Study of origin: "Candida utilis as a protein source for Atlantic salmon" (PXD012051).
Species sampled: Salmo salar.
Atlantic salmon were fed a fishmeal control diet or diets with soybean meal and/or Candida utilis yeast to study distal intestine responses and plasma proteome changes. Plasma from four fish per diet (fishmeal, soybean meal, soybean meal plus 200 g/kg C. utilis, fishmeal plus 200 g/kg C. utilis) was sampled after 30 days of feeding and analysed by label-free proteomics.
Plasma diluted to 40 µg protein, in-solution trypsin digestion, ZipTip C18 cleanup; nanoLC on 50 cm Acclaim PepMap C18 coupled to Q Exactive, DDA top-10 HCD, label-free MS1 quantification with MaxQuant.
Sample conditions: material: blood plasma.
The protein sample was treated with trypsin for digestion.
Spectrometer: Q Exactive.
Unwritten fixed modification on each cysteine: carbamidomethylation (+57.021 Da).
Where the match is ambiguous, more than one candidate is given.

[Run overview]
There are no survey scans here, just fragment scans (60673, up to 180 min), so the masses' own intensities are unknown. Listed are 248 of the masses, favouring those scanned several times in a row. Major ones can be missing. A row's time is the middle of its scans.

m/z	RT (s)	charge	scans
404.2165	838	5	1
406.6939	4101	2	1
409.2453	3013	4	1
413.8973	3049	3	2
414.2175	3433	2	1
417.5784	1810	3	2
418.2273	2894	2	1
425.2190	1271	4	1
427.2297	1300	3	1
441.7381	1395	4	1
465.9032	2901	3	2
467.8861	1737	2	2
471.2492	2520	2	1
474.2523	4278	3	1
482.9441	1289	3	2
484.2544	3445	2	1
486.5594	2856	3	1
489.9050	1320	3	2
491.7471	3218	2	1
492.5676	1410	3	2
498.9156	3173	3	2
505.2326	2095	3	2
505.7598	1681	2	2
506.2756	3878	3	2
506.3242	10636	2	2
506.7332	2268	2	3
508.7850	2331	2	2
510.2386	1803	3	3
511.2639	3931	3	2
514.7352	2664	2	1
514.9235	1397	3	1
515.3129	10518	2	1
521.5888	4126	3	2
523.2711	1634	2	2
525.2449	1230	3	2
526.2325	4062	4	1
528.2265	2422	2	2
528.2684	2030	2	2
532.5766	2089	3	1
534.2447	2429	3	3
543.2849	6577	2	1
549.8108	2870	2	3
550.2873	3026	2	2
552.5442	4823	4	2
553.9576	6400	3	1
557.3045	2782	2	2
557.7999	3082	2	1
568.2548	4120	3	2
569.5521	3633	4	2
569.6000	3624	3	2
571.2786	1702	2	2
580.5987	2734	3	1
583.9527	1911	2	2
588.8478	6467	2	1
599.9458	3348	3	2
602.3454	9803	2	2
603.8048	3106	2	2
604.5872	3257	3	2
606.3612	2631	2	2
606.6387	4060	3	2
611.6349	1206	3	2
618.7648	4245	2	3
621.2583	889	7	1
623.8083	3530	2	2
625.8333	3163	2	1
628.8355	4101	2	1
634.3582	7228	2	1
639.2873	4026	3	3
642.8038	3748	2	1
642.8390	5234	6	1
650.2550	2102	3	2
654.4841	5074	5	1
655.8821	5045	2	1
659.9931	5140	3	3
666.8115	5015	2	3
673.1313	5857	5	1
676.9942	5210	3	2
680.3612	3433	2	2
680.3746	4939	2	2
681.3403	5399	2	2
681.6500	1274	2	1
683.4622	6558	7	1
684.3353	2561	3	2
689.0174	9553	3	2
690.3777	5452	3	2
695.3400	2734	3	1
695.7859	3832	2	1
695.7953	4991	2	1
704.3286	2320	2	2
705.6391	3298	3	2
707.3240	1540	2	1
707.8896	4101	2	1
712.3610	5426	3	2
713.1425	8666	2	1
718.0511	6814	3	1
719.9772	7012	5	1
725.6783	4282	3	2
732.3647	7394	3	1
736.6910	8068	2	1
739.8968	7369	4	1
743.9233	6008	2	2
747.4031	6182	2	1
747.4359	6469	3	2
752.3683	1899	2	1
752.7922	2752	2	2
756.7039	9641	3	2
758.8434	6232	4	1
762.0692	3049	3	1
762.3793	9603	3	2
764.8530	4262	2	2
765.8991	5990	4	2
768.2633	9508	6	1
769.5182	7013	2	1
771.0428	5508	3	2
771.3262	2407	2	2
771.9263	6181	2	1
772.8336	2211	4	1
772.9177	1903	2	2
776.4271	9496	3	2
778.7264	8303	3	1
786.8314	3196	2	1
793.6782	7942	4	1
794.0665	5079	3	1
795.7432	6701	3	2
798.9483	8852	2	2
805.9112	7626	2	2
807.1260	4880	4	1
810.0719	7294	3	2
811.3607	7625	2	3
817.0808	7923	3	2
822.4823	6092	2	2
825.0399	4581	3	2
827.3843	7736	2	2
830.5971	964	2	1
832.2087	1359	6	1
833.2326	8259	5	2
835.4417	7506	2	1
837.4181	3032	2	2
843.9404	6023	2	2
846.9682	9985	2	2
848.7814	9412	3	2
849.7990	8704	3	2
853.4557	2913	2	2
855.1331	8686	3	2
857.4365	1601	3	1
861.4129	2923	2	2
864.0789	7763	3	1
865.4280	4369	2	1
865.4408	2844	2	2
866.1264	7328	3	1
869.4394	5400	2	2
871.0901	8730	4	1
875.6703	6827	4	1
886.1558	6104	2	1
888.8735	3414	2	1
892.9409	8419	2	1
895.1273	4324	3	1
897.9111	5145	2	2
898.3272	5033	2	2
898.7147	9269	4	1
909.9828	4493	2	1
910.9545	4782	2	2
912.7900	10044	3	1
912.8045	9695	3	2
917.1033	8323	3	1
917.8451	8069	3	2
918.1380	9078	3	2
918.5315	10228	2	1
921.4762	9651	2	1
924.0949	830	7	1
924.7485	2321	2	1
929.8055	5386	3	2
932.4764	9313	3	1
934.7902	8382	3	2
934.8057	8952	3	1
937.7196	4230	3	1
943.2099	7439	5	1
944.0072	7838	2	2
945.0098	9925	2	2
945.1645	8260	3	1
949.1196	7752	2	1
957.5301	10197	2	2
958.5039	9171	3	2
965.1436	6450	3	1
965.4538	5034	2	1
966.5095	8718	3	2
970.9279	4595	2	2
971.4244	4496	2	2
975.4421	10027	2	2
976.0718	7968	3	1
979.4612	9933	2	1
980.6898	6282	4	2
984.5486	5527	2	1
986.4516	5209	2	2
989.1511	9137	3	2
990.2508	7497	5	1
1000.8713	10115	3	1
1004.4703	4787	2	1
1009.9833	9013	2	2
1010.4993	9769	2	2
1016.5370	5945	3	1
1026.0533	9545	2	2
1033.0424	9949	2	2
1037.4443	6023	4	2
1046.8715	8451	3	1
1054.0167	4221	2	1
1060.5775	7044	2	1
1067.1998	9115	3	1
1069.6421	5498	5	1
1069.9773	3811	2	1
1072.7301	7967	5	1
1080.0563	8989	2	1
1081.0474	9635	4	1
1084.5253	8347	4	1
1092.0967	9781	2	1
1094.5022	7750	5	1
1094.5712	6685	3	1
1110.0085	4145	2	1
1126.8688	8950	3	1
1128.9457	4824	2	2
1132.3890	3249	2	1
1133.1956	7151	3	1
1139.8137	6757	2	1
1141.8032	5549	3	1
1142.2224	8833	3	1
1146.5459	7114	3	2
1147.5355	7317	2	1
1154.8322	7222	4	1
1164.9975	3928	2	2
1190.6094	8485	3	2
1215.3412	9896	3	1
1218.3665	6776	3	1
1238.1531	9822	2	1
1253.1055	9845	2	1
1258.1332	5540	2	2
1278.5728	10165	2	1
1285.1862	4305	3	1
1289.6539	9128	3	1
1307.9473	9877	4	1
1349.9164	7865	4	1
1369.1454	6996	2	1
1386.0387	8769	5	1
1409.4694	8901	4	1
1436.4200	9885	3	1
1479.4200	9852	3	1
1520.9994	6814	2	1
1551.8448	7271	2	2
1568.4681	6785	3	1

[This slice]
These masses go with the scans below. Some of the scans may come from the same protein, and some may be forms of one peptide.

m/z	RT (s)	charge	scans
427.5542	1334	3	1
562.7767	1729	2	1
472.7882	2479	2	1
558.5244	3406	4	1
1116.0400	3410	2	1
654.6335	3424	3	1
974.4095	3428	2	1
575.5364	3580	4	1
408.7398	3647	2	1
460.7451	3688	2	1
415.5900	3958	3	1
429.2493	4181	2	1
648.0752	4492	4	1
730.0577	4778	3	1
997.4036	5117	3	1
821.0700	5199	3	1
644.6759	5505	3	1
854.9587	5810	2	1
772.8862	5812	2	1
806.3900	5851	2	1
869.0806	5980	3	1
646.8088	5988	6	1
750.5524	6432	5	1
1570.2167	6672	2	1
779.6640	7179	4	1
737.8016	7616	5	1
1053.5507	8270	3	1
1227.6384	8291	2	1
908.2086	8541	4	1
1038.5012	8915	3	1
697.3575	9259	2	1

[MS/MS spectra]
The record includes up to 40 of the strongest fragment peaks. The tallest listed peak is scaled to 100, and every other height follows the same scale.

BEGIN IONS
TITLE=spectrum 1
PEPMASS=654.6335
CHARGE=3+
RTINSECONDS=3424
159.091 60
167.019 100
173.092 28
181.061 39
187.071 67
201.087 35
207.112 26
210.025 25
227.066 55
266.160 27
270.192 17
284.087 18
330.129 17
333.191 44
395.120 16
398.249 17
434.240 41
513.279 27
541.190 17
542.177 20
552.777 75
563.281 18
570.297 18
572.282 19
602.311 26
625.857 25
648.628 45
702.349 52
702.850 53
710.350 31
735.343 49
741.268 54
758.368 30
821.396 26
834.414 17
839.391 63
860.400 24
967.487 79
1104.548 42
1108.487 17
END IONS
Labelled peaks:
333.191: y(2) +WK
434.240: y(3) +T
563.281: y(4) +E
710.350: y(5) +F
839.391: y(6) +E
967.487: y(7) +K
1104.548: y(8) +H
552.777: y(8)^2+
602.311: y(9)^2+ +V
702.349: y(11)^2+ +AE
227.066: b(2)-17
284.087: b(3)-17
541.190: b(5)-18
542.177: b(5)-17
741.268: b(7)-18
648.628: parent-18^3+
173.092: internal EA-28
187.071: internal GE
201.087: internal EA
266.160: internal HK
330.129: internal EEA
159.091: imm W
702.850: y(11)^2+ 13C
Best candidate: QDGEEAEVHKEFETWK (confident)

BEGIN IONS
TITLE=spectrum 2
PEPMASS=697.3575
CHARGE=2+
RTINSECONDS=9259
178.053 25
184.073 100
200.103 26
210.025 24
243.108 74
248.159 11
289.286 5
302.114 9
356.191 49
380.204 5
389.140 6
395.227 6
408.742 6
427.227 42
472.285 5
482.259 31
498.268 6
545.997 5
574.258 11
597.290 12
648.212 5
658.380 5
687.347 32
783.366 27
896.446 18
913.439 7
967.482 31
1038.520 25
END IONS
Labelled peaks:
248.159: y(2) +TK
395.227: y(3) +F
482.259: y(4) +S
597.290: y(5) +D
783.366: y(6) +W
896.446: y(7) +L
967.482: y(8) +A
1038.520: y(9) +A
243.108: b(2) +[+43.0058]-AQ
356.191: b(3) +L
427.227: b(4) +A
498.268: b(5) +A
302.114: internal WD
Best candidate: [+43.0058]-AQLAALWDSFTK (probable)

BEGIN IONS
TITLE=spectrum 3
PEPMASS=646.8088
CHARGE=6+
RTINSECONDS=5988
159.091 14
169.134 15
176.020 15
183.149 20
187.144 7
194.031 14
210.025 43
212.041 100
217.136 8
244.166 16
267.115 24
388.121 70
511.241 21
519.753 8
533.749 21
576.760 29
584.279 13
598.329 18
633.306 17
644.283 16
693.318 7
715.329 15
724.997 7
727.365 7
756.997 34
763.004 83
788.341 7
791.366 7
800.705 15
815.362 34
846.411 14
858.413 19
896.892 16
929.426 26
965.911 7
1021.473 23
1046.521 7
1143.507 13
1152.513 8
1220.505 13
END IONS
Labelled peaks:
598.329: y(5)
727.365: y(6) +E
858.413: y(7) +M
1021.473: y(8) +Y
511.241: y(8)^2+
1152.513: y(9) +M
576.760: y(9)^2+
633.306: y(10)^2+ +I
929.426: b(7)
533.749: b(8)^2+ +H
584.279: b(9)^2+ +T
715.329: b(11)^2+ +FD
815.362: b(13)^2+ +AE
896.892: b(14)^2+ +Y
1143.507: b(18)^2+
Best candidate: CLRPCEIHTFDAEYHLQDLPLIMYMEHGEKK at M+2 (probable)

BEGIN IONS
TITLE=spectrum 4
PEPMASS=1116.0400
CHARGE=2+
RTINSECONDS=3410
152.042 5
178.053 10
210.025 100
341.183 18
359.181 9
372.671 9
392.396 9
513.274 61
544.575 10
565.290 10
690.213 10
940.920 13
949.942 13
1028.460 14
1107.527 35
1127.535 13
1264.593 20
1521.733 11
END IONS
Labelled peaks:
513.274: b(4)
1028.460: b(9)
1127.535: b(10) +V
1264.593: b(11) +H
1521.733: b(13) +KE
949.942: b(16)^2+ +FET
1107.527: parent-17^2+
Best candidate: RLQDGEEAEVHKEFETWK (probable)

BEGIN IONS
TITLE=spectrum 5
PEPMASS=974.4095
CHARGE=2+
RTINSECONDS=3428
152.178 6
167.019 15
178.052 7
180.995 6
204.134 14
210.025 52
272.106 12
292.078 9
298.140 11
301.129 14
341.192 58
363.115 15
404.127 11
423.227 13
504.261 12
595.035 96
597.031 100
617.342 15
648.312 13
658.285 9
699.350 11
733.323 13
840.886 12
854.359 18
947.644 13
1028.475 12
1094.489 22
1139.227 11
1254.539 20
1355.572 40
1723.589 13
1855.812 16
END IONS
Labelled peaks:
204.134: y(2) +GK
341.192: y(3) +H
504.261: y(4) +Y
617.342: y(5) +L
1094.489: y(9)
1254.539: y(10) +C
1355.572: y(11) +T
298.140: b(3)-18
Best candidate: DSIGGYTCSCTELYHGK (probable)

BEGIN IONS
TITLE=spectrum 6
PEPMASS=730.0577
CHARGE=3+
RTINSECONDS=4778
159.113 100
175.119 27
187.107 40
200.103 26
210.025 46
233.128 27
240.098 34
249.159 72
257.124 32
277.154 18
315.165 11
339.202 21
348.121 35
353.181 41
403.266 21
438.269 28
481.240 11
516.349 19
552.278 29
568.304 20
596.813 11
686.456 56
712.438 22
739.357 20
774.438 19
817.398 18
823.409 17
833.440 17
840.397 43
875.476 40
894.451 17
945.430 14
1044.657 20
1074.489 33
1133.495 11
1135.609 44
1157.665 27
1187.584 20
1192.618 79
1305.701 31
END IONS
Labelled peaks:
403.266: y(3) +KQK
516.349: y(4) +L
774.438: y(6) +EE
875.476: y(7) +T
568.304: y(9)^2+ +PY
1192.618: y(10) +G
596.813: y(10)^2+
1305.701: y(11) +L
187.107: b(2) +SV
315.165: b(3) +Q
159.113: a(2)
Best candidate: SVQQLQAQLGPYTEELKQK (confident)

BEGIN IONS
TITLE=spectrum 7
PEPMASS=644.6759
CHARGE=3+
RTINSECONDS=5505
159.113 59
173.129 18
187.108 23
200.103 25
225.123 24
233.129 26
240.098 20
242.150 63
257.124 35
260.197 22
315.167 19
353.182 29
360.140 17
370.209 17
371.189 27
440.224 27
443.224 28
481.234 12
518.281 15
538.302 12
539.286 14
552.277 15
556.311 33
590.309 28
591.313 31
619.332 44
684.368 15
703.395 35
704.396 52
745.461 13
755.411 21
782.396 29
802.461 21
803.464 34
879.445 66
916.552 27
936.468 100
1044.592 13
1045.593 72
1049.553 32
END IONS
Against scan 6, the neutral mass is about 256.15 Da lighter. Recurring here: that scan's b(2) and b(3). Shifted by that mass, divided by the ion's charge: that scan's y(4) to 260.197 (y(2) here), y(6) to 518.281 (y(4) here), y(7) to 619.332 (y(5) here), y(9)^2+ to 440.224 (y(7)^2+ here), y(10) to 936.468 (y(8) here).
Labelled peaks:
260.197: y(2) +LK
518.281: y(4) +EE
619.332: y(5) +T
782.396: y(6) +Y
879.445: y(7) +P
440.224: y(7)^2+
936.468: y(8) +G
1049.553: y(9) +L
187.108: b(2) +SV
315.167: b(3) +Q
443.224: b(4) +Q
556.311: b(5) +L
684.368: b(6) +Q
755.411: b(7) +A
538.302: b(5)-18
539.286: b(5)-17
159.113: a(2)
200.103: internal QA
257.124: internal QQ
360.140: internal TEE
370.209: internal QQL
Best candidate: SVQQLQAQLGPYTEELK (confident)
Likely co-fragmented peptide: LQELVIAVMNR (2+, m/z 643.37): b(2) 242.150, y(5) 590.309, y(6) 703.395, y(7) 802.461, y(9) 1044.592

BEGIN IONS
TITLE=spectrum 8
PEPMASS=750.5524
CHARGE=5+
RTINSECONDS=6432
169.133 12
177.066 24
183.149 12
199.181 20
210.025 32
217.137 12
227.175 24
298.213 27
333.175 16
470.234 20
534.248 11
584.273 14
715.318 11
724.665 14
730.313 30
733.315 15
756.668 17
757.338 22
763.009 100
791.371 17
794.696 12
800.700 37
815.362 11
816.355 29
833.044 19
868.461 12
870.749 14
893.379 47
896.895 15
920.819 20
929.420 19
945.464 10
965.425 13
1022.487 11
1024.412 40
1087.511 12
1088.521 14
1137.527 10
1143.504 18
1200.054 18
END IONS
Labelled peaks:
333.175: y(3) +GEK
470.234: y(4) +H
730.313: y(6) +ME
893.379: y(7) +Y
1024.412: y(8) +M
1137.527: y(9) +I
816.355: b(6)
929.420: b(7) +I
584.273: b(9)^2+ +HT
715.318: b(11)^2+ +FD
815.362: b(13)^2+ +AE
896.895: b(14)^2+ +Y
965.425: b(15)^2+ +H
1143.504: b(18)^2+ +LQD
1200.054: b(19)^2+ +L
Best candidate: CLRPCEIHTFDAEYHLQDLPLIMYMEHGEK at M+3 (confident)

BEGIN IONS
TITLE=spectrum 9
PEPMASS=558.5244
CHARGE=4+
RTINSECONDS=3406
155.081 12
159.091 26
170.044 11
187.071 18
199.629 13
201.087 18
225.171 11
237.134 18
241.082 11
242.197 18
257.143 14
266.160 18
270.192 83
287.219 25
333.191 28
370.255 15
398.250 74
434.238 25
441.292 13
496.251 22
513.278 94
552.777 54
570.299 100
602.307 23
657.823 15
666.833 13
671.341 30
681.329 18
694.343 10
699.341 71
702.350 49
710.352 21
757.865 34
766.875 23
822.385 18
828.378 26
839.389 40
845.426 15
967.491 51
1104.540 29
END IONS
Compared with scan 1, this peptide measures about 269.19 Da heavier. The peaks in common include scan 1's y(3), y(5), y(6), y(7), y(8), y(8)^2+, y(9)^2+ and y(11)^2+.
Labelled peaks:
333.191: y(2) +WK
434.238: y(3) +T
710.352: y(5) +FE
839.389: y(6) +E
967.491: y(7) +K
1104.540: y(8) +H
552.777: y(8)^2+
602.307: y(9)^2+ +V
666.833: y(10)^2+ +E
702.350: y(11)^2+ +A
766.875: y(12)^2+ +E
270.192: b(2) +RL
398.250: b(3) +Q
199.629: b(3)^2+
513.278: b(4) +D
257.143: b(4)^2+
570.299: b(5) +G
699.341: b(6) +E
828.378: b(7) +E
657.823: y(10)-18^2+
757.865: y(12)-18^2+
822.385: y(13)-18^2+
496.251: b(4)-17
681.329: b(6)-18
242.197: a(2)
370.255: a(3)
187.071: internal GE
201.087: internal EA
237.134: internal VH
266.160: internal HK
159.091: imm W
Best candidate: RLQDGEEAEVHKEFETWK (confident)

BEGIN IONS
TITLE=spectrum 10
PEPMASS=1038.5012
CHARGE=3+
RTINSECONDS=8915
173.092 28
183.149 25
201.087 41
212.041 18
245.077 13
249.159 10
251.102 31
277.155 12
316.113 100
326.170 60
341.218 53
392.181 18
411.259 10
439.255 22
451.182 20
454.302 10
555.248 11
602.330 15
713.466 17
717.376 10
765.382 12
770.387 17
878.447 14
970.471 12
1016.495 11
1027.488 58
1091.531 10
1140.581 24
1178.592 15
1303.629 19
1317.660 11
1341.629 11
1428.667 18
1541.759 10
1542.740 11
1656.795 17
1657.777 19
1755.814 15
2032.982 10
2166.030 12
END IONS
Labelled peaks:
970.471: y(10)
1027.488: y(11) +G
1542.740: y(16)
1303.629: y(25)-17^2+
Best candidate: LSETGDRNHQTTVESRQGSGGQPGPTGSNR at M+3 (possible)

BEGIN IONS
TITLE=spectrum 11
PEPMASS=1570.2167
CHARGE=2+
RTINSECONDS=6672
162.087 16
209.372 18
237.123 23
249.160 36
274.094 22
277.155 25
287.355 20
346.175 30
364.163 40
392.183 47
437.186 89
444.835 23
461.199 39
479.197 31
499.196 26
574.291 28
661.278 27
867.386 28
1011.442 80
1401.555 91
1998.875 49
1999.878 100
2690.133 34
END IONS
Labelled peaks:
364.163: y(3) +CGK
479.197: y(4) +D
867.386: y(8)
1011.442: y(10) +GS
1401.555: y(13) +TCE
1998.875: y(19)
277.155: b(2) +YL
392.183: b(3) +D
574.291: b(5)-18
249.160: a(2)
437.186: internal YIC
1999.878: y(19) 13C
Best candidate: YLDVTYICLPAQTSITCEGSTSSLDCGK (probable)

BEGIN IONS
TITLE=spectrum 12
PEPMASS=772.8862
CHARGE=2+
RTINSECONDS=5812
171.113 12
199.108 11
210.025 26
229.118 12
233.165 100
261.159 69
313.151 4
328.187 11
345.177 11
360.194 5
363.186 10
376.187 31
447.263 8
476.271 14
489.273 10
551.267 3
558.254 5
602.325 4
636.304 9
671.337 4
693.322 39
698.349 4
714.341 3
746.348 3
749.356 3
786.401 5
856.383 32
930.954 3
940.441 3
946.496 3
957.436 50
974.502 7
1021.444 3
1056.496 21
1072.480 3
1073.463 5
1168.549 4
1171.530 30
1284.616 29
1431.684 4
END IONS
Labelled peaks:
363.186: y(3) +ESK
476.271: y(4) +L
636.304: y(5) +C
693.322: y(6) +G
856.383: y(7) +Y
957.436: y(8) +T
1056.496: y(9) +V
1171.530: y(10) +D
1284.616: y(11) +L
1431.684: y(12) +F
261.159: b(2) +IF
489.273: b(4) +LD
345.177: y(3)-18
233.165: a(2)
229.118: internal LD
328.187: internal LDV
376.187: internal FLD
Best candidate: IFLDVTYGCLESK (confident)

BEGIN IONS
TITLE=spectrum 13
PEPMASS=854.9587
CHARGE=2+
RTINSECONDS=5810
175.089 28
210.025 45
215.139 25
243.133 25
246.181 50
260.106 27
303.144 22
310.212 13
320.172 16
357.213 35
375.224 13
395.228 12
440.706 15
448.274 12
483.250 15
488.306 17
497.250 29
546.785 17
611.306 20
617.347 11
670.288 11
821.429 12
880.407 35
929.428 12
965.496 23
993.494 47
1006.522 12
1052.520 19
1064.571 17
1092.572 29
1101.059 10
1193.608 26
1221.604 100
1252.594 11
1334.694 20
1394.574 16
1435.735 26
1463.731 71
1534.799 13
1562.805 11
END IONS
Labelled peaks:
246.181: y(2) +VK
375.224: y(3) +E
488.306: y(4) +I
617.347: y(5) +E
320.172: b(2) +YR
880.407: b(6)
440.706: b(6)^2+
993.494: b(7) +I
497.250: b(7)^2+
1092.572: b(8) +V
546.785: b(8)^2+
1221.604: b(9) +E
611.306: b(9)^2+
1334.694: b(10) +I
1463.731: b(11) +E
1562.805: b(12) +V
357.213: y(3)-18
303.144: b(2)-17
965.496: a(7)
1064.571: a(8)
1193.608: a(9)
1435.735: a(11)
1534.799: a(12)
215.139: internal EI-28
243.133: internal EI
Best candidate: YRYPWNIVEIEVK (confident)

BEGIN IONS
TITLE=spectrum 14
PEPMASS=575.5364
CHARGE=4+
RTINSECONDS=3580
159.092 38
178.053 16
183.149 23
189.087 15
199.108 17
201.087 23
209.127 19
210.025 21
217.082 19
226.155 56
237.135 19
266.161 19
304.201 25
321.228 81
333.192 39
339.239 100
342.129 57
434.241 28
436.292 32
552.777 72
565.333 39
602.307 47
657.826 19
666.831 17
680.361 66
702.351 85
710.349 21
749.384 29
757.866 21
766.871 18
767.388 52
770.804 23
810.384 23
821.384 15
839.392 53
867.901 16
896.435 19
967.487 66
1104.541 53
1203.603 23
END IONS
Labelled peaks:
333.192: y(2) +WK
434.241: y(3) +T
710.349: y(5) +FE
839.392: y(6) +E
1104.541: y(8) +HK
552.777: y(8)^2+
1203.603: y(9) +V
602.307: y(9)^2+
702.351: y(11)^2+ +AE
766.871: y(12)^2+ +E
810.384: y(13)^2+ +S
867.901: y(14)^2+ +D
226.155: b(2) +KP
339.239: b(3) +L
436.292: b(4) +P
565.333: b(5) +E
680.361: b(6) +D
767.388: b(7) +S
896.435: b(8) +E
821.384: y(6)-18
757.866: y(12)-18^2+
209.127: b(2)-17
321.228: b(3)-18
749.384: b(7)-18
189.087: internal SE-28
201.087: internal EA
217.082: internal SE
237.135: internal VH
266.161: internal HK
342.129: internal PED
159.092: imm W
Best candidate: KPLPEDSEAEVHKEFETWK (confident)

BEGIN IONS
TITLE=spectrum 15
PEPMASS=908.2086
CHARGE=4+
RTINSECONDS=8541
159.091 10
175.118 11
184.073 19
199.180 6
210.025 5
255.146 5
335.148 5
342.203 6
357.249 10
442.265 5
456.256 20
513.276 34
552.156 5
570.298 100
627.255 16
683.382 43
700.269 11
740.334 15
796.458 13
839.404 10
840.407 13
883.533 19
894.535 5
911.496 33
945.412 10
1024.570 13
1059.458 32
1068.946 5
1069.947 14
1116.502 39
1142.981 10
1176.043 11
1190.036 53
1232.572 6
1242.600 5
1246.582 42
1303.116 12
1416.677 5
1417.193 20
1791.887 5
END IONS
Labelled peaks:
175.118: y(1) +R
456.256: y(4) +PSP
513.276: y(5) +G
570.298: y(6) +G
683.382: y(7) +I
796.458: y(8) +L
911.496: y(9) +D
1024.570: y(10) +L
700.269: b(6)
945.412: b(18)^2+
1059.458: b(20)^2+ +ID
1416.677: b(26)^2+
255.146: y(2)-17
342.203: internal IDL
Best candidate: MENTSHPPGATDTNELHGIDLFLLLDLIGGPSPR at M+2 (likely); MENTSHPPGATDTN[+0.9840]ELHGIDLFLLLDLIGGPSPR at M+1 (unlikely)
Either deamidation, or the instrument picked a heavier isotope.

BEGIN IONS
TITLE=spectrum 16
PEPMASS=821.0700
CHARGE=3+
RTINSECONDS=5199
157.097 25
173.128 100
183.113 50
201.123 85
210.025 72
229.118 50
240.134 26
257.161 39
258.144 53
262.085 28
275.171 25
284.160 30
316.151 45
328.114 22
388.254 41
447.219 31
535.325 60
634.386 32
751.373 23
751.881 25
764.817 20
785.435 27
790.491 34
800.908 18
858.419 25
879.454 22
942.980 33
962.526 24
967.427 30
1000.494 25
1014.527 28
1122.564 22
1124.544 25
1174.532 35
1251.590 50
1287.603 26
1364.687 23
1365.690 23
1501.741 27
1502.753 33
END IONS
Labelled peaks:
275.171: y(2) +QK
388.254: y(3) +L
535.325: y(4) +F
634.386: y(5) +V
790.491: y(7) +GV
962.526: y(9) +GD
1122.564: y(10) +C
1251.590: y(11) +E
1364.687: y(12) +L
1501.741: y(13) +H
751.373: y(13)^2+
800.908: y(14)^2+ +V
942.980: y(18)^2+
1000.494: y(19)^2+ +D
201.123: b(2) +VT
257.161: y(2)-18
258.144: y(2)-17
183.113: b(2)-18
284.160: b(3)-18
173.128: a(2)
157.097: internal GV
262.085: internal TC
1365.690: y(12) 13C
1502.753: y(13) 13C
Best candidate: VTTCDGAGVVHLECGDGVVFLQK (confident)

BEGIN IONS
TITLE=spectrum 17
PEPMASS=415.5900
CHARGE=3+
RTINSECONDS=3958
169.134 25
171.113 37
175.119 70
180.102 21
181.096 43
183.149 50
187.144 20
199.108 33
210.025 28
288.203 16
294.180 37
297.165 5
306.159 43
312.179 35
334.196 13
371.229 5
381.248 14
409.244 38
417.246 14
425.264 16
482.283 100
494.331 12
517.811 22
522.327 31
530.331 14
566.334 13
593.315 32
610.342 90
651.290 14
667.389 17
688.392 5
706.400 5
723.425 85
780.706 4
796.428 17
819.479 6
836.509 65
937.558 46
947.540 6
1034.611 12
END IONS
Labelled peaks:
175.119: y(1) +R
312.179: y(2) +H
425.264: y(3) +L
482.283: y(4) +G
610.342: y(5) +Q
723.425: y(6) +L
836.509: y(7) +L
937.558: y(8) +T
1034.611: y(9) +P
517.811: y(9)^2+
566.334: y(10)^2+ +P
409.244: b(4)
522.327: b(5) +L
593.315: y(5)-17
297.165: y(5)-17^2+
706.400: y(6)-17
819.479: y(7)-17
183.149: a(2)
381.248: a(4)
494.331: a(5)
171.113: internal GL
181.096: internal PT-18
199.108: internal PT
Best candidate: LPPTLLQGLHR (probable)

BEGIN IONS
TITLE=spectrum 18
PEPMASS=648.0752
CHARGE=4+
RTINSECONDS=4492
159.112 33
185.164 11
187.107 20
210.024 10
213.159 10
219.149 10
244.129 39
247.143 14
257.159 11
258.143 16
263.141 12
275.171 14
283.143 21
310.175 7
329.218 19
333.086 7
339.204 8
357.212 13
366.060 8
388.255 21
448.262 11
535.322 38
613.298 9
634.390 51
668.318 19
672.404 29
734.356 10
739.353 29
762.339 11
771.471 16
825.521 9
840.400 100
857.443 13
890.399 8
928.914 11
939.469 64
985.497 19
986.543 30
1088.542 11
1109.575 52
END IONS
Relative to scan 16, this peptide measures about 128.08 Da heavier. The peaks in common include scan 16's y(2), y(3), y(4) and y(5).
Labelled peaks:
275.171: y(2) +QK
388.255: y(3) +L
535.322: y(4) +F
634.390: y(5) +V
329.218: b(3) +KVT
762.339: b(7)
890.399: b(9) +AG
1088.542: b(11) +VV
613.298: b(12)^2+ +H
928.914: b(18)^2+
257.159: y(2)-18
258.143: y(2)-17
333.086: internal CDG
Best candidate: KVTTCDGAGVVHLECGDGVVFLQK (probable)

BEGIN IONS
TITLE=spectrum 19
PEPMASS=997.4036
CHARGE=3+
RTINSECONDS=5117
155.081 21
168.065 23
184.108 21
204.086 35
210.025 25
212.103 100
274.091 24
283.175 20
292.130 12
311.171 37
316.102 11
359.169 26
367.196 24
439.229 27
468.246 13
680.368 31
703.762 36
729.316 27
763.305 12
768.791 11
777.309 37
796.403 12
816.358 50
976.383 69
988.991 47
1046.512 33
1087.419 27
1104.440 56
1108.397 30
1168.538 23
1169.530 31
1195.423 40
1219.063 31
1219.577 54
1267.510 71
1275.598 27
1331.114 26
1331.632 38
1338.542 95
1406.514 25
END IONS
Labelled peaks:
367.196: y(3) +GYK
468.246: y(4) +T
729.316: y(6) +CT
816.358: y(7) +S
976.383: y(8) +C
1104.440: y(9) +Q
1267.510: y(10) +Y
1338.542: y(11) +A
155.081: b(2) +GP
1108.397: b(9)
1195.423: b(10) +S
1406.514: b(12) +PN
703.762: b(12)^2+
777.309: b(13)^2+ +F
1087.419: y(9)-17
768.791: b(13)-17^2+
184.108: internal PN-28
212.103: internal PN
292.130: internal YQ
359.169: internal PNF
Best candidate: GPFSCDHFCSPNFVAYQCSCTTGYK (confident)

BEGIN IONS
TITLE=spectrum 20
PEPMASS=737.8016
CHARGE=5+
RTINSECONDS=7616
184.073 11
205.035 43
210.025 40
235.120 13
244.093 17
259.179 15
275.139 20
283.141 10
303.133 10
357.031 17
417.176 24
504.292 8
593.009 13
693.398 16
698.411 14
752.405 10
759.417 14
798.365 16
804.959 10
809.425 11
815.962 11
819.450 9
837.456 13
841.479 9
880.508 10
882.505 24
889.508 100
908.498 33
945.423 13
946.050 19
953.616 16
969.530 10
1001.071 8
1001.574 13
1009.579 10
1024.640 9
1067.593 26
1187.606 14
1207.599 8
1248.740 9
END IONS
Labelled peaks:
953.616: y(8)
1024.640: y(9) +A
1248.740: y(11) +SH
698.411: y(12)^2+ +F
889.508: y(16)^2+
946.050: y(17)^2+ +L
1067.593: y(19)^2+ +DQ
504.292: b(5)
837.456: b(8) +FSV
908.498: b(9) +A
880.508: y(16)-18^2+
1001.071: y(18)-18^2+
1001.574: y(18)-17^2+
819.450: b(8)-18
235.120: internal PH
244.093: internal DQ
Best candidate: GVPHLFSVALSDNTLDQLPAN[+0.9840]VFSHAPLRDLVLK (likely)

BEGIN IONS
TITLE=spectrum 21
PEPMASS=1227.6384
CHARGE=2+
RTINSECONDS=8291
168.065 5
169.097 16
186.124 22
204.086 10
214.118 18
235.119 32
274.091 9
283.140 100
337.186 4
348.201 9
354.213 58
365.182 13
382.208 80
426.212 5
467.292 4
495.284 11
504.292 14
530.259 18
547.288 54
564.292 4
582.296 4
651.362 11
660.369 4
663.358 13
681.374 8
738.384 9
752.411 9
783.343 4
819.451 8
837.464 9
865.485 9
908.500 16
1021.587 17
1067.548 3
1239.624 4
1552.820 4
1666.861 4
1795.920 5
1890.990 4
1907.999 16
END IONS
Labelled peaks:
547.288: y(5)
660.369: y(6) +L
504.292: b(5)
651.362: b(6) +F
738.384: b(7) +S
837.464: b(8) +V
908.500: b(9) +A
1021.587: b(10) +L
1666.861: b(16)
1907.999: b(18) +QL
530.259: y(5)-17
819.451: b(8)-18
1890.990: b(18)-17
283.140: internal PAN
348.201: internal PHL
382.208: internal PANV
681.374: internal PHLFSV
Best candidate: GVPHLFSVALSDNTLDQLPANVF (probable)

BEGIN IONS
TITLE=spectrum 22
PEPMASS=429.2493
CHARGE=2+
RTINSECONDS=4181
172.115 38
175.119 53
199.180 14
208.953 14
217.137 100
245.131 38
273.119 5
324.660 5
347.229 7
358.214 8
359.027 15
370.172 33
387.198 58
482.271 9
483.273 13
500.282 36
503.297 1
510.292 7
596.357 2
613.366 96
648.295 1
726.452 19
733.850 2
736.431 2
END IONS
Labelled peaks:
175.119: y(1) +R
387.198: y(3) +PD
500.282: y(4) +I
613.366: y(5) +L
726.452: y(6) +L
245.131: b(2) +ML
358.214: b(3) +L
273.119: y(2)-17
370.172: y(3)-17
482.271: y(4)-18
217.137: a(2)
Best candidate: MLLIPDR (confident)

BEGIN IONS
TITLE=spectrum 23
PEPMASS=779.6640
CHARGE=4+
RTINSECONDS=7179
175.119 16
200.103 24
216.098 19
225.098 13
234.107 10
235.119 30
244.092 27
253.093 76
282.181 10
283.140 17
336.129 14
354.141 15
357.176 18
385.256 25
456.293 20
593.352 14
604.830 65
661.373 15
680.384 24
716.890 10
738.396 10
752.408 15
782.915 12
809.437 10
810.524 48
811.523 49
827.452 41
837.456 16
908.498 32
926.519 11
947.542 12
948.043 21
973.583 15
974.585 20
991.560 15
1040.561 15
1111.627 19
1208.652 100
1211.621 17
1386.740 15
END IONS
Against scan 21, this peptide measures about 661.36 Da heavier. The peaks in common include that scan's b(7), b(8) and b(9). Moved by the same mass: that scan's y(5) to 1208.652 (y(11) here).
Labelled peaks:
175.119: y(1) +R
385.256: y(3) +PL
456.293: y(4) +A
593.352: y(5) +H
680.384: y(6) +S
827.452: y(7) +F
926.519: y(8) +V
1040.561: y(9) +N
1208.652: y(11) +PA
604.830: y(11)^2+
661.373: y(12)^2+ +L
782.915: y(14)^2+ +DQ
738.396: b(7)
837.456: b(8) +V
908.498: b(9) +A
809.437: y(7)-18
716.890: y(13)-17^2+
216.098: internal NT
225.098: internal SH
235.119: internal PH
244.092: internal DQ
282.181: internal LPA
283.140: internal PAN
357.176: internal LDQ
Best candidate: GVPHLFSVALSDNTLDQLPANVFSHAPLR (confident)

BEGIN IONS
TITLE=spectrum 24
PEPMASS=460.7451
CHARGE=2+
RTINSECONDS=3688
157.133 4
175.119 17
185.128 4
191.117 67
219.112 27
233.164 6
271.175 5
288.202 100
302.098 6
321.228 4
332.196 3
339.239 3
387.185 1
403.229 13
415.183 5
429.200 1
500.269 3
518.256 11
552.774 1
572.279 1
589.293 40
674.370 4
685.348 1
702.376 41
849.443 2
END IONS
Labelled peaks:
175.119: y(1) +R
288.202: y(2) +I
589.293: y(5) +ADD
702.376: y(6) +L
849.443: y(7) +F
219.112: b(2) +AF
332.196: b(3) +L
403.229: b(4) +A
518.256: b(5) +D
271.175: y(2)-17
685.348: y(6)-17
191.117: a(2)
157.133: internal LA-28
185.128: internal LA
302.098: internal ADD
415.183: internal LADD
Best candidate: AFLADDIR (confident)

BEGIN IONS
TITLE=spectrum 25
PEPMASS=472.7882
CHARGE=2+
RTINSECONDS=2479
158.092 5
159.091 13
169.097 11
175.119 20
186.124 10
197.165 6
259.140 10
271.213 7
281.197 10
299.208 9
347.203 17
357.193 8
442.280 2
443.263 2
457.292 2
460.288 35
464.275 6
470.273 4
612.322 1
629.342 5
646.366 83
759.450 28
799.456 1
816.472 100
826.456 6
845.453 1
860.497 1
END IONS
Labelled peaks:
175.119: y(1) +R
347.203: y(3) +AT
460.288: y(4) +L
646.366: y(5) +W
759.450: y(6) +I
816.472: y(7) +G
186.124: b(2) +KG
299.208: b(3) +I
158.092: y(1)-17
259.140: y(2)-17
442.280: y(4)-18
443.263: y(4)-17
629.342: y(5)-17
169.097: b(2)-17
281.197: b(3)-18
271.213: a(3)
464.275: parent-17^2+
357.193: internal GIW
470.273: internal GIWL
159.091: imm W
Best candidate: KGIWLATR (confident)

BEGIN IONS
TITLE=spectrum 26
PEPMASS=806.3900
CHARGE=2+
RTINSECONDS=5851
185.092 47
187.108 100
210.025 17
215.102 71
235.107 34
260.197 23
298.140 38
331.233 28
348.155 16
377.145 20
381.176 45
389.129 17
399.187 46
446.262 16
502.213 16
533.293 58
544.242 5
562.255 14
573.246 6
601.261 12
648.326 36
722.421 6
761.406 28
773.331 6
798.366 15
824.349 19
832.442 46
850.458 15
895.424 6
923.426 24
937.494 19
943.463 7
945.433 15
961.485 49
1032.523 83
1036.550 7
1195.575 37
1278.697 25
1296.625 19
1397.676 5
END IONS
Labelled peaks:
260.197: y(2) +LK
331.233: y(3) +A
446.262: y(4) +D
533.293: y(5) +S
648.326: y(6) +D
761.406: y(7) +L
832.442: y(8) +A
961.485: y(9) +E
1032.523: y(10) +A
1195.575: y(11) +Y
1296.625: y(12) +T
1397.676: y(13) +T
215.102: b(2) +DV
943.463: y(9)-18
298.140: b(3)-18
399.187: b(4)-18
562.255: b(5)-18
187.108: a(2)
235.107: internal YA
389.129: internal DSDA
Best candidate: DVTTYAEALDSDALK (confident)

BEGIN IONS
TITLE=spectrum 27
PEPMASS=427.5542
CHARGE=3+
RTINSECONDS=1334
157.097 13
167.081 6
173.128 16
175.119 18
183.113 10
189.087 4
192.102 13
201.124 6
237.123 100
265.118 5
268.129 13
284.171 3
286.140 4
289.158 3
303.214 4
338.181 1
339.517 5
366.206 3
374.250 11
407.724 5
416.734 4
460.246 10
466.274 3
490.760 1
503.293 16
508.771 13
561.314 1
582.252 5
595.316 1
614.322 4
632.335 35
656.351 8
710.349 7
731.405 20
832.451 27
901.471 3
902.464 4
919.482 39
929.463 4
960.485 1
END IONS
Labelled peaks:
175.119: y(1) +R
303.214: y(2) +K
374.250: y(3) +A
503.293: y(4) +E
632.335: y(5) +E
731.405: y(6) +V
366.206: y(6)^2+
832.451: y(7) +T
416.734: y(7)^2+
919.482: y(8) +S
460.246: y(8)^2+
508.771: y(9)^2+ +P
339.517: y(9)^3+
265.118: b(2) +TY
614.322: y(5)-18
407.724: y(7)-18^2+
901.471: y(8)-18
902.464: y(8)-17
237.123: a(2)
173.128: internal TV-28
183.113: internal TV-18
189.087: internal ST
201.124: internal TV
268.129: internal PST-18
286.140: internal PST
Best candidate: TYPSTVEEAKR (confident)

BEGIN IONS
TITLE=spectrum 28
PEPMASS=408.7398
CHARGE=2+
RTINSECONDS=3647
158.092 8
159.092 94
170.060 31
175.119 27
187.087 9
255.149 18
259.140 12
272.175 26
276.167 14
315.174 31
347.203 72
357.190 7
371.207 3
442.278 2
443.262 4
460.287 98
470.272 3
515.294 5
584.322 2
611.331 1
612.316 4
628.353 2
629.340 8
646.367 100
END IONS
Relative to scan 25, this peptide measures about 128.10 Da lighter. The peaks in common include scan 25's y(1), y(3), y(4) and y(5).
Labelled peaks:
175.119: y(1) +R
276.167: y(2) +T
347.203: y(3) +A
460.287: y(4) +L
646.367: y(5) +W
357.190: b(3) +GIW
470.272: b(4) +L
158.092: y(1)-17
259.140: y(2)-17
442.278: y(4)-18
443.262: y(4)-17
628.353: y(5)-18
629.340: y(5)-17
315.174: y(5)-17^2+
371.207: internal WLA
159.092: imm W
Best candidate: GIWLATR (confident)

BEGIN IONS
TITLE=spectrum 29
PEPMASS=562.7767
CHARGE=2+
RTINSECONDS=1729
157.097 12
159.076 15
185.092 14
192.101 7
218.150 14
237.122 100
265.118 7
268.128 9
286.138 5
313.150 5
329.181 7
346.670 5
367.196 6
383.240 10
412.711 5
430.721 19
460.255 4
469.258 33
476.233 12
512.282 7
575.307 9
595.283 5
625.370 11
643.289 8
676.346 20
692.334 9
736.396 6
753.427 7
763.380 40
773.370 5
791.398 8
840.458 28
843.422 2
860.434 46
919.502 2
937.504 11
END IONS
Compared with scan 27, the neutral mass is about 156.10 Da lighter. Recurring here: that scan's b(2). Moved by the same mass: scan 27's y(3) to 218.150 (y(2) here), y(5) to 476.233 (y(4) here), y(6) to 575.307 (y(5) here), y(7) to 676.346 (y(6) here), y(8) to 763.380 (y(7) here).
Labelled peaks:
218.150: y(2) +AK
476.233: y(4) +EE
575.307: y(5) +V
676.346: y(6) +T
763.380: y(7) +S
860.434: y(8) +P
430.721: y(8)^2+
265.118: b(2) +TY
329.181: y(3)-18
237.122: a(2)
157.097: internal PS-28
185.092: internal PS
268.128: internal PST-18
286.138: internal PST
643.289: internal PSTVEE
Best candidate: TYPSTVEEAK (confident)

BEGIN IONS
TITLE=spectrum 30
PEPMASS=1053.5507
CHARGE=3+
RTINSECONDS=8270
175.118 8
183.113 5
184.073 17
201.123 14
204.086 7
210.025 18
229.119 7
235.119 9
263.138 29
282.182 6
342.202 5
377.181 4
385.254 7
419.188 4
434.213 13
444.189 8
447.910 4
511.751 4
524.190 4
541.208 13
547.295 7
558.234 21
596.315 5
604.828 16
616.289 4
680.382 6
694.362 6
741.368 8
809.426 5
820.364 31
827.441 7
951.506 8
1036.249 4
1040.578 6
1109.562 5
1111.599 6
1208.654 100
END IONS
Labelled peaks:
175.118: y(1) +R
385.254: y(3) +PL
680.382: y(6) +SHA
827.441: y(7) +F
1111.599: y(10) +ANV
1208.654: y(11) +P
604.828: y(11)^2+
434.213: b(4)
547.295: b(5) +L
694.362: b(6) +F
951.506: b(9) +SVA
741.368: b(14)^2+
809.426: y(7)-18
596.315: y(11)-17^2+
183.113: internal LS-18
201.123: internal LS
229.119: internal LD
235.119: internal PH
282.182: internal LPA
Best candidate: [+43.0058]-GVPHLFSVALSDNTLDQLPANVFSHAPLR (unlikely)

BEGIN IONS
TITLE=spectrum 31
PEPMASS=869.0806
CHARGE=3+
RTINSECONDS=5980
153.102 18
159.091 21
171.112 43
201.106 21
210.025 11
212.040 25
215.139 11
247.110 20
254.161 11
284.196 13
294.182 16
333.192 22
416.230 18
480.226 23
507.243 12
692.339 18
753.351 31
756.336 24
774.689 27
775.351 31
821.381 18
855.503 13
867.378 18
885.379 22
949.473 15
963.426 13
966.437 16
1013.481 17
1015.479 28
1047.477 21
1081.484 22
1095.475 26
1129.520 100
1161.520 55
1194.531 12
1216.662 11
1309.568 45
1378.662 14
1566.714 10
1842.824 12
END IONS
Labelled peaks:
333.192: y(2) +WK
480.226: y(3) +M[+15.9949]
756.336: y(5) +FE
885.379: y(6) +E
1013.481: y(7) +K
507.243: y(7)^2+
1047.477: y(16)^2+
1161.520: y(18)^2+ +PM
774.689: y(18)^3+
171.112: b(2) +GL
284.196: b(3) +L
1378.662: b(12)
416.230: y(3)-64
692.339: y(5)-64
821.381: y(6)-64
949.473: y(7)-64
1015.479: y(16)-64^2+
1129.520: y(18)-64^2+
153.102: b(2)-18
159.091: imm W
Best candidate: GLLPMPRPEEEEVDKEFEM[+15.9949]WK (probable)

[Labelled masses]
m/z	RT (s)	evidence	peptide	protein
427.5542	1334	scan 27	TYPSTVEEAKR	salarin
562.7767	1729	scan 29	TYPSTVEEAK	salarin
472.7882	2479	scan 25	KGIWLATR	salarin
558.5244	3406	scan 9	RLQDGEEAEVHKEFETWK	salarin
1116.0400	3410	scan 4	RLQDGEEAEVHKEFETWK	salarin
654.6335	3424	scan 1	QDGEEAEVHKEFETWK	salarin
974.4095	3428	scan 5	DSIGGYTCSCTELYHGK	prozb
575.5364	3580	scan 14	KPLPEDSEAEVHKEFETWK	salarin
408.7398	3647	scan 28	GIWLATR	salarin
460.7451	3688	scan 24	AFLADDIR	Leucine-rich alpha-2-glycoprotein isoform X1 (A0A1S3M888)
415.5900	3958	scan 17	LPPTLLQGLHR	Leucine-rich alpha-2-glycoprotein isoform X1 (A0A1S3M888)
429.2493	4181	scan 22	MLLIPDR	Coagulation factor XIII B chain isoform X1 (A0ABM3CBD8)
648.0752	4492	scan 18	KVTTCDGAGVVHLECGDGVVFLQK	L-rhamnose-binding lectin CSL1 isoform X1 (A0A1S3SC33)
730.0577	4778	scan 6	SVQQLQAQLGPYTEELKQK	APOA4
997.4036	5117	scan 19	GPFSCDHFCSPNFVAYQCSCTTGYK	prozb
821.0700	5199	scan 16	VTTCDGAGVVHLECGDGVVFLQK	L-rhamnose-binding lectin CSL1 isoform X1 (A0A1S3SC33)
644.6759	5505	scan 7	SVQQLQAQLGPYTEELK	APOA4
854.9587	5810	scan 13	YRYPWNIVEIEVK	Coagulation factor XIII B chain isoform X1 (A0ABM3CBD8)
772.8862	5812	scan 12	IFLDVTYGCLESK	L-rhamnose-binding lectin CSL1 isoform X1 (A0A1S3SC33)
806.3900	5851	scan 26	DVTTYAEALDSDALK	Apolipoprotein A-IV (A0A1S3M1D4)
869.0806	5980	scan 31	GLLPMPRPEEEEVDKEFEM[+15.9949]WK	salarin
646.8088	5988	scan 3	CLRPCEIHTFDAEYHLQDLPLIMYMEHGEKK at M+2	Coagulation factor XIII B chain isoform X1 (A0ABM3CBD8)
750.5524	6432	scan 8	CLRPCEIHTFDAEYHLQDLPLIMYMEHGEK at M+3	Coagulation factor XIII B chain isoform X1 (A0ABM3CBD8)
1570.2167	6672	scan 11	YLDVTYICLPAQTSITCEGSTSSLDCGK	L-rhamnose-binding lectin CSL1 isoform X1 (A0A1S3SC33)
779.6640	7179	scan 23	GVPHLFSVALSDNTLDQLPANVFSHAPLR	Leucine-rich alpha-2-glycoprotein isoform X1 (A0A1S3M888)
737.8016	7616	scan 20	GVPHLFSVALSDNTLDQLPAN[+0.9840]VFSHAPLRDLVLK (uncertain)	Leucine-rich alpha-2-glycoprotein isoform X1 (A0A1S3M888), if the peptide is right
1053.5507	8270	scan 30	[+43.0058]-GVPHLFSVALSDNTLDQLPANVFSHAPLR (only a guess)	Leucine-rich alpha-2-glycoprotein isoform X1 (A0A1S3M888), if the peptide is right
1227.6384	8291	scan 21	GVPHLFSVALSDNTLDQLPANVF	Leucine-rich alpha-2-glycoprotein isoform X1 (A0A1S3M888)
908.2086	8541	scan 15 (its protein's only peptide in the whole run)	MENTSHPPGATDTNELHGIDLFLLLDLIGGPSPR at M+2 (uncertain)	Glutaminyl-peptide cyclotransferase (A0A1S3SNE3) (rests on one peptide)
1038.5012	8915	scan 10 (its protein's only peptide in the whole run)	LSETGDRNHQTTVESRQGSGGQPGPTGSNR at M+3 (uncertain)	Collagen alpha-1(XVIII) chain isoform X1 (A0ABM3D8C5), if the peptide is right (rests on one peptide)
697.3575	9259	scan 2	[+43.0058]-AQLAALWDSFTK	APOA4

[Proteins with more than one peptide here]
- Scans 1, 4, 9, 14, 25, 27, 28, 29 and 31: 8 peptides of Cystein proteinase inhibitor protein salarin (salarin, Q70SU8). These scans cover residues 20-38, 97-117, 218-225, 261-278 and 284-294 of its 342 residues.
- Scans 2, 6 and 7: 3 peptides of Apolipoprotein A-IV (APOA4, B5XCQ3). These scans cover residues 170-188 and 241-252 of its 255 residues.
- Scans 3, 8, 13 and 22: 4 peptides of Coagulation factor XIII B chain isoform X1 (LOC106560552, A0ABM3CBD8). These scans cover residues 99-105, 201-231 and 452-464 of its 484 residues.
- Scans 5 and 19: 2 peptides of Vitamin K-dependent protein Z (prozb, A0A1S3MXU2). These scans cover residues 111-127 and 140-164 of its 452 residues.
- Scans 11, 12, 16 and 18: 4 peptides of L-rhamnose-binding lectin CSL1 isoform X1 (LOC106608489, A0A1S3SC33). These scans cover residues 118-154 and 217-244 of its 325 residues.
- Scans 17, 21, 23 and 24: 4 peptides of Leucine-rich alpha-2-glycoprotein isoform X1 (LOC106571173, A0A1S3M888). These scans cover residues 146-174, 282-292 and 352-359 of its 381 residues. Scans 20 and 30 may belong here too.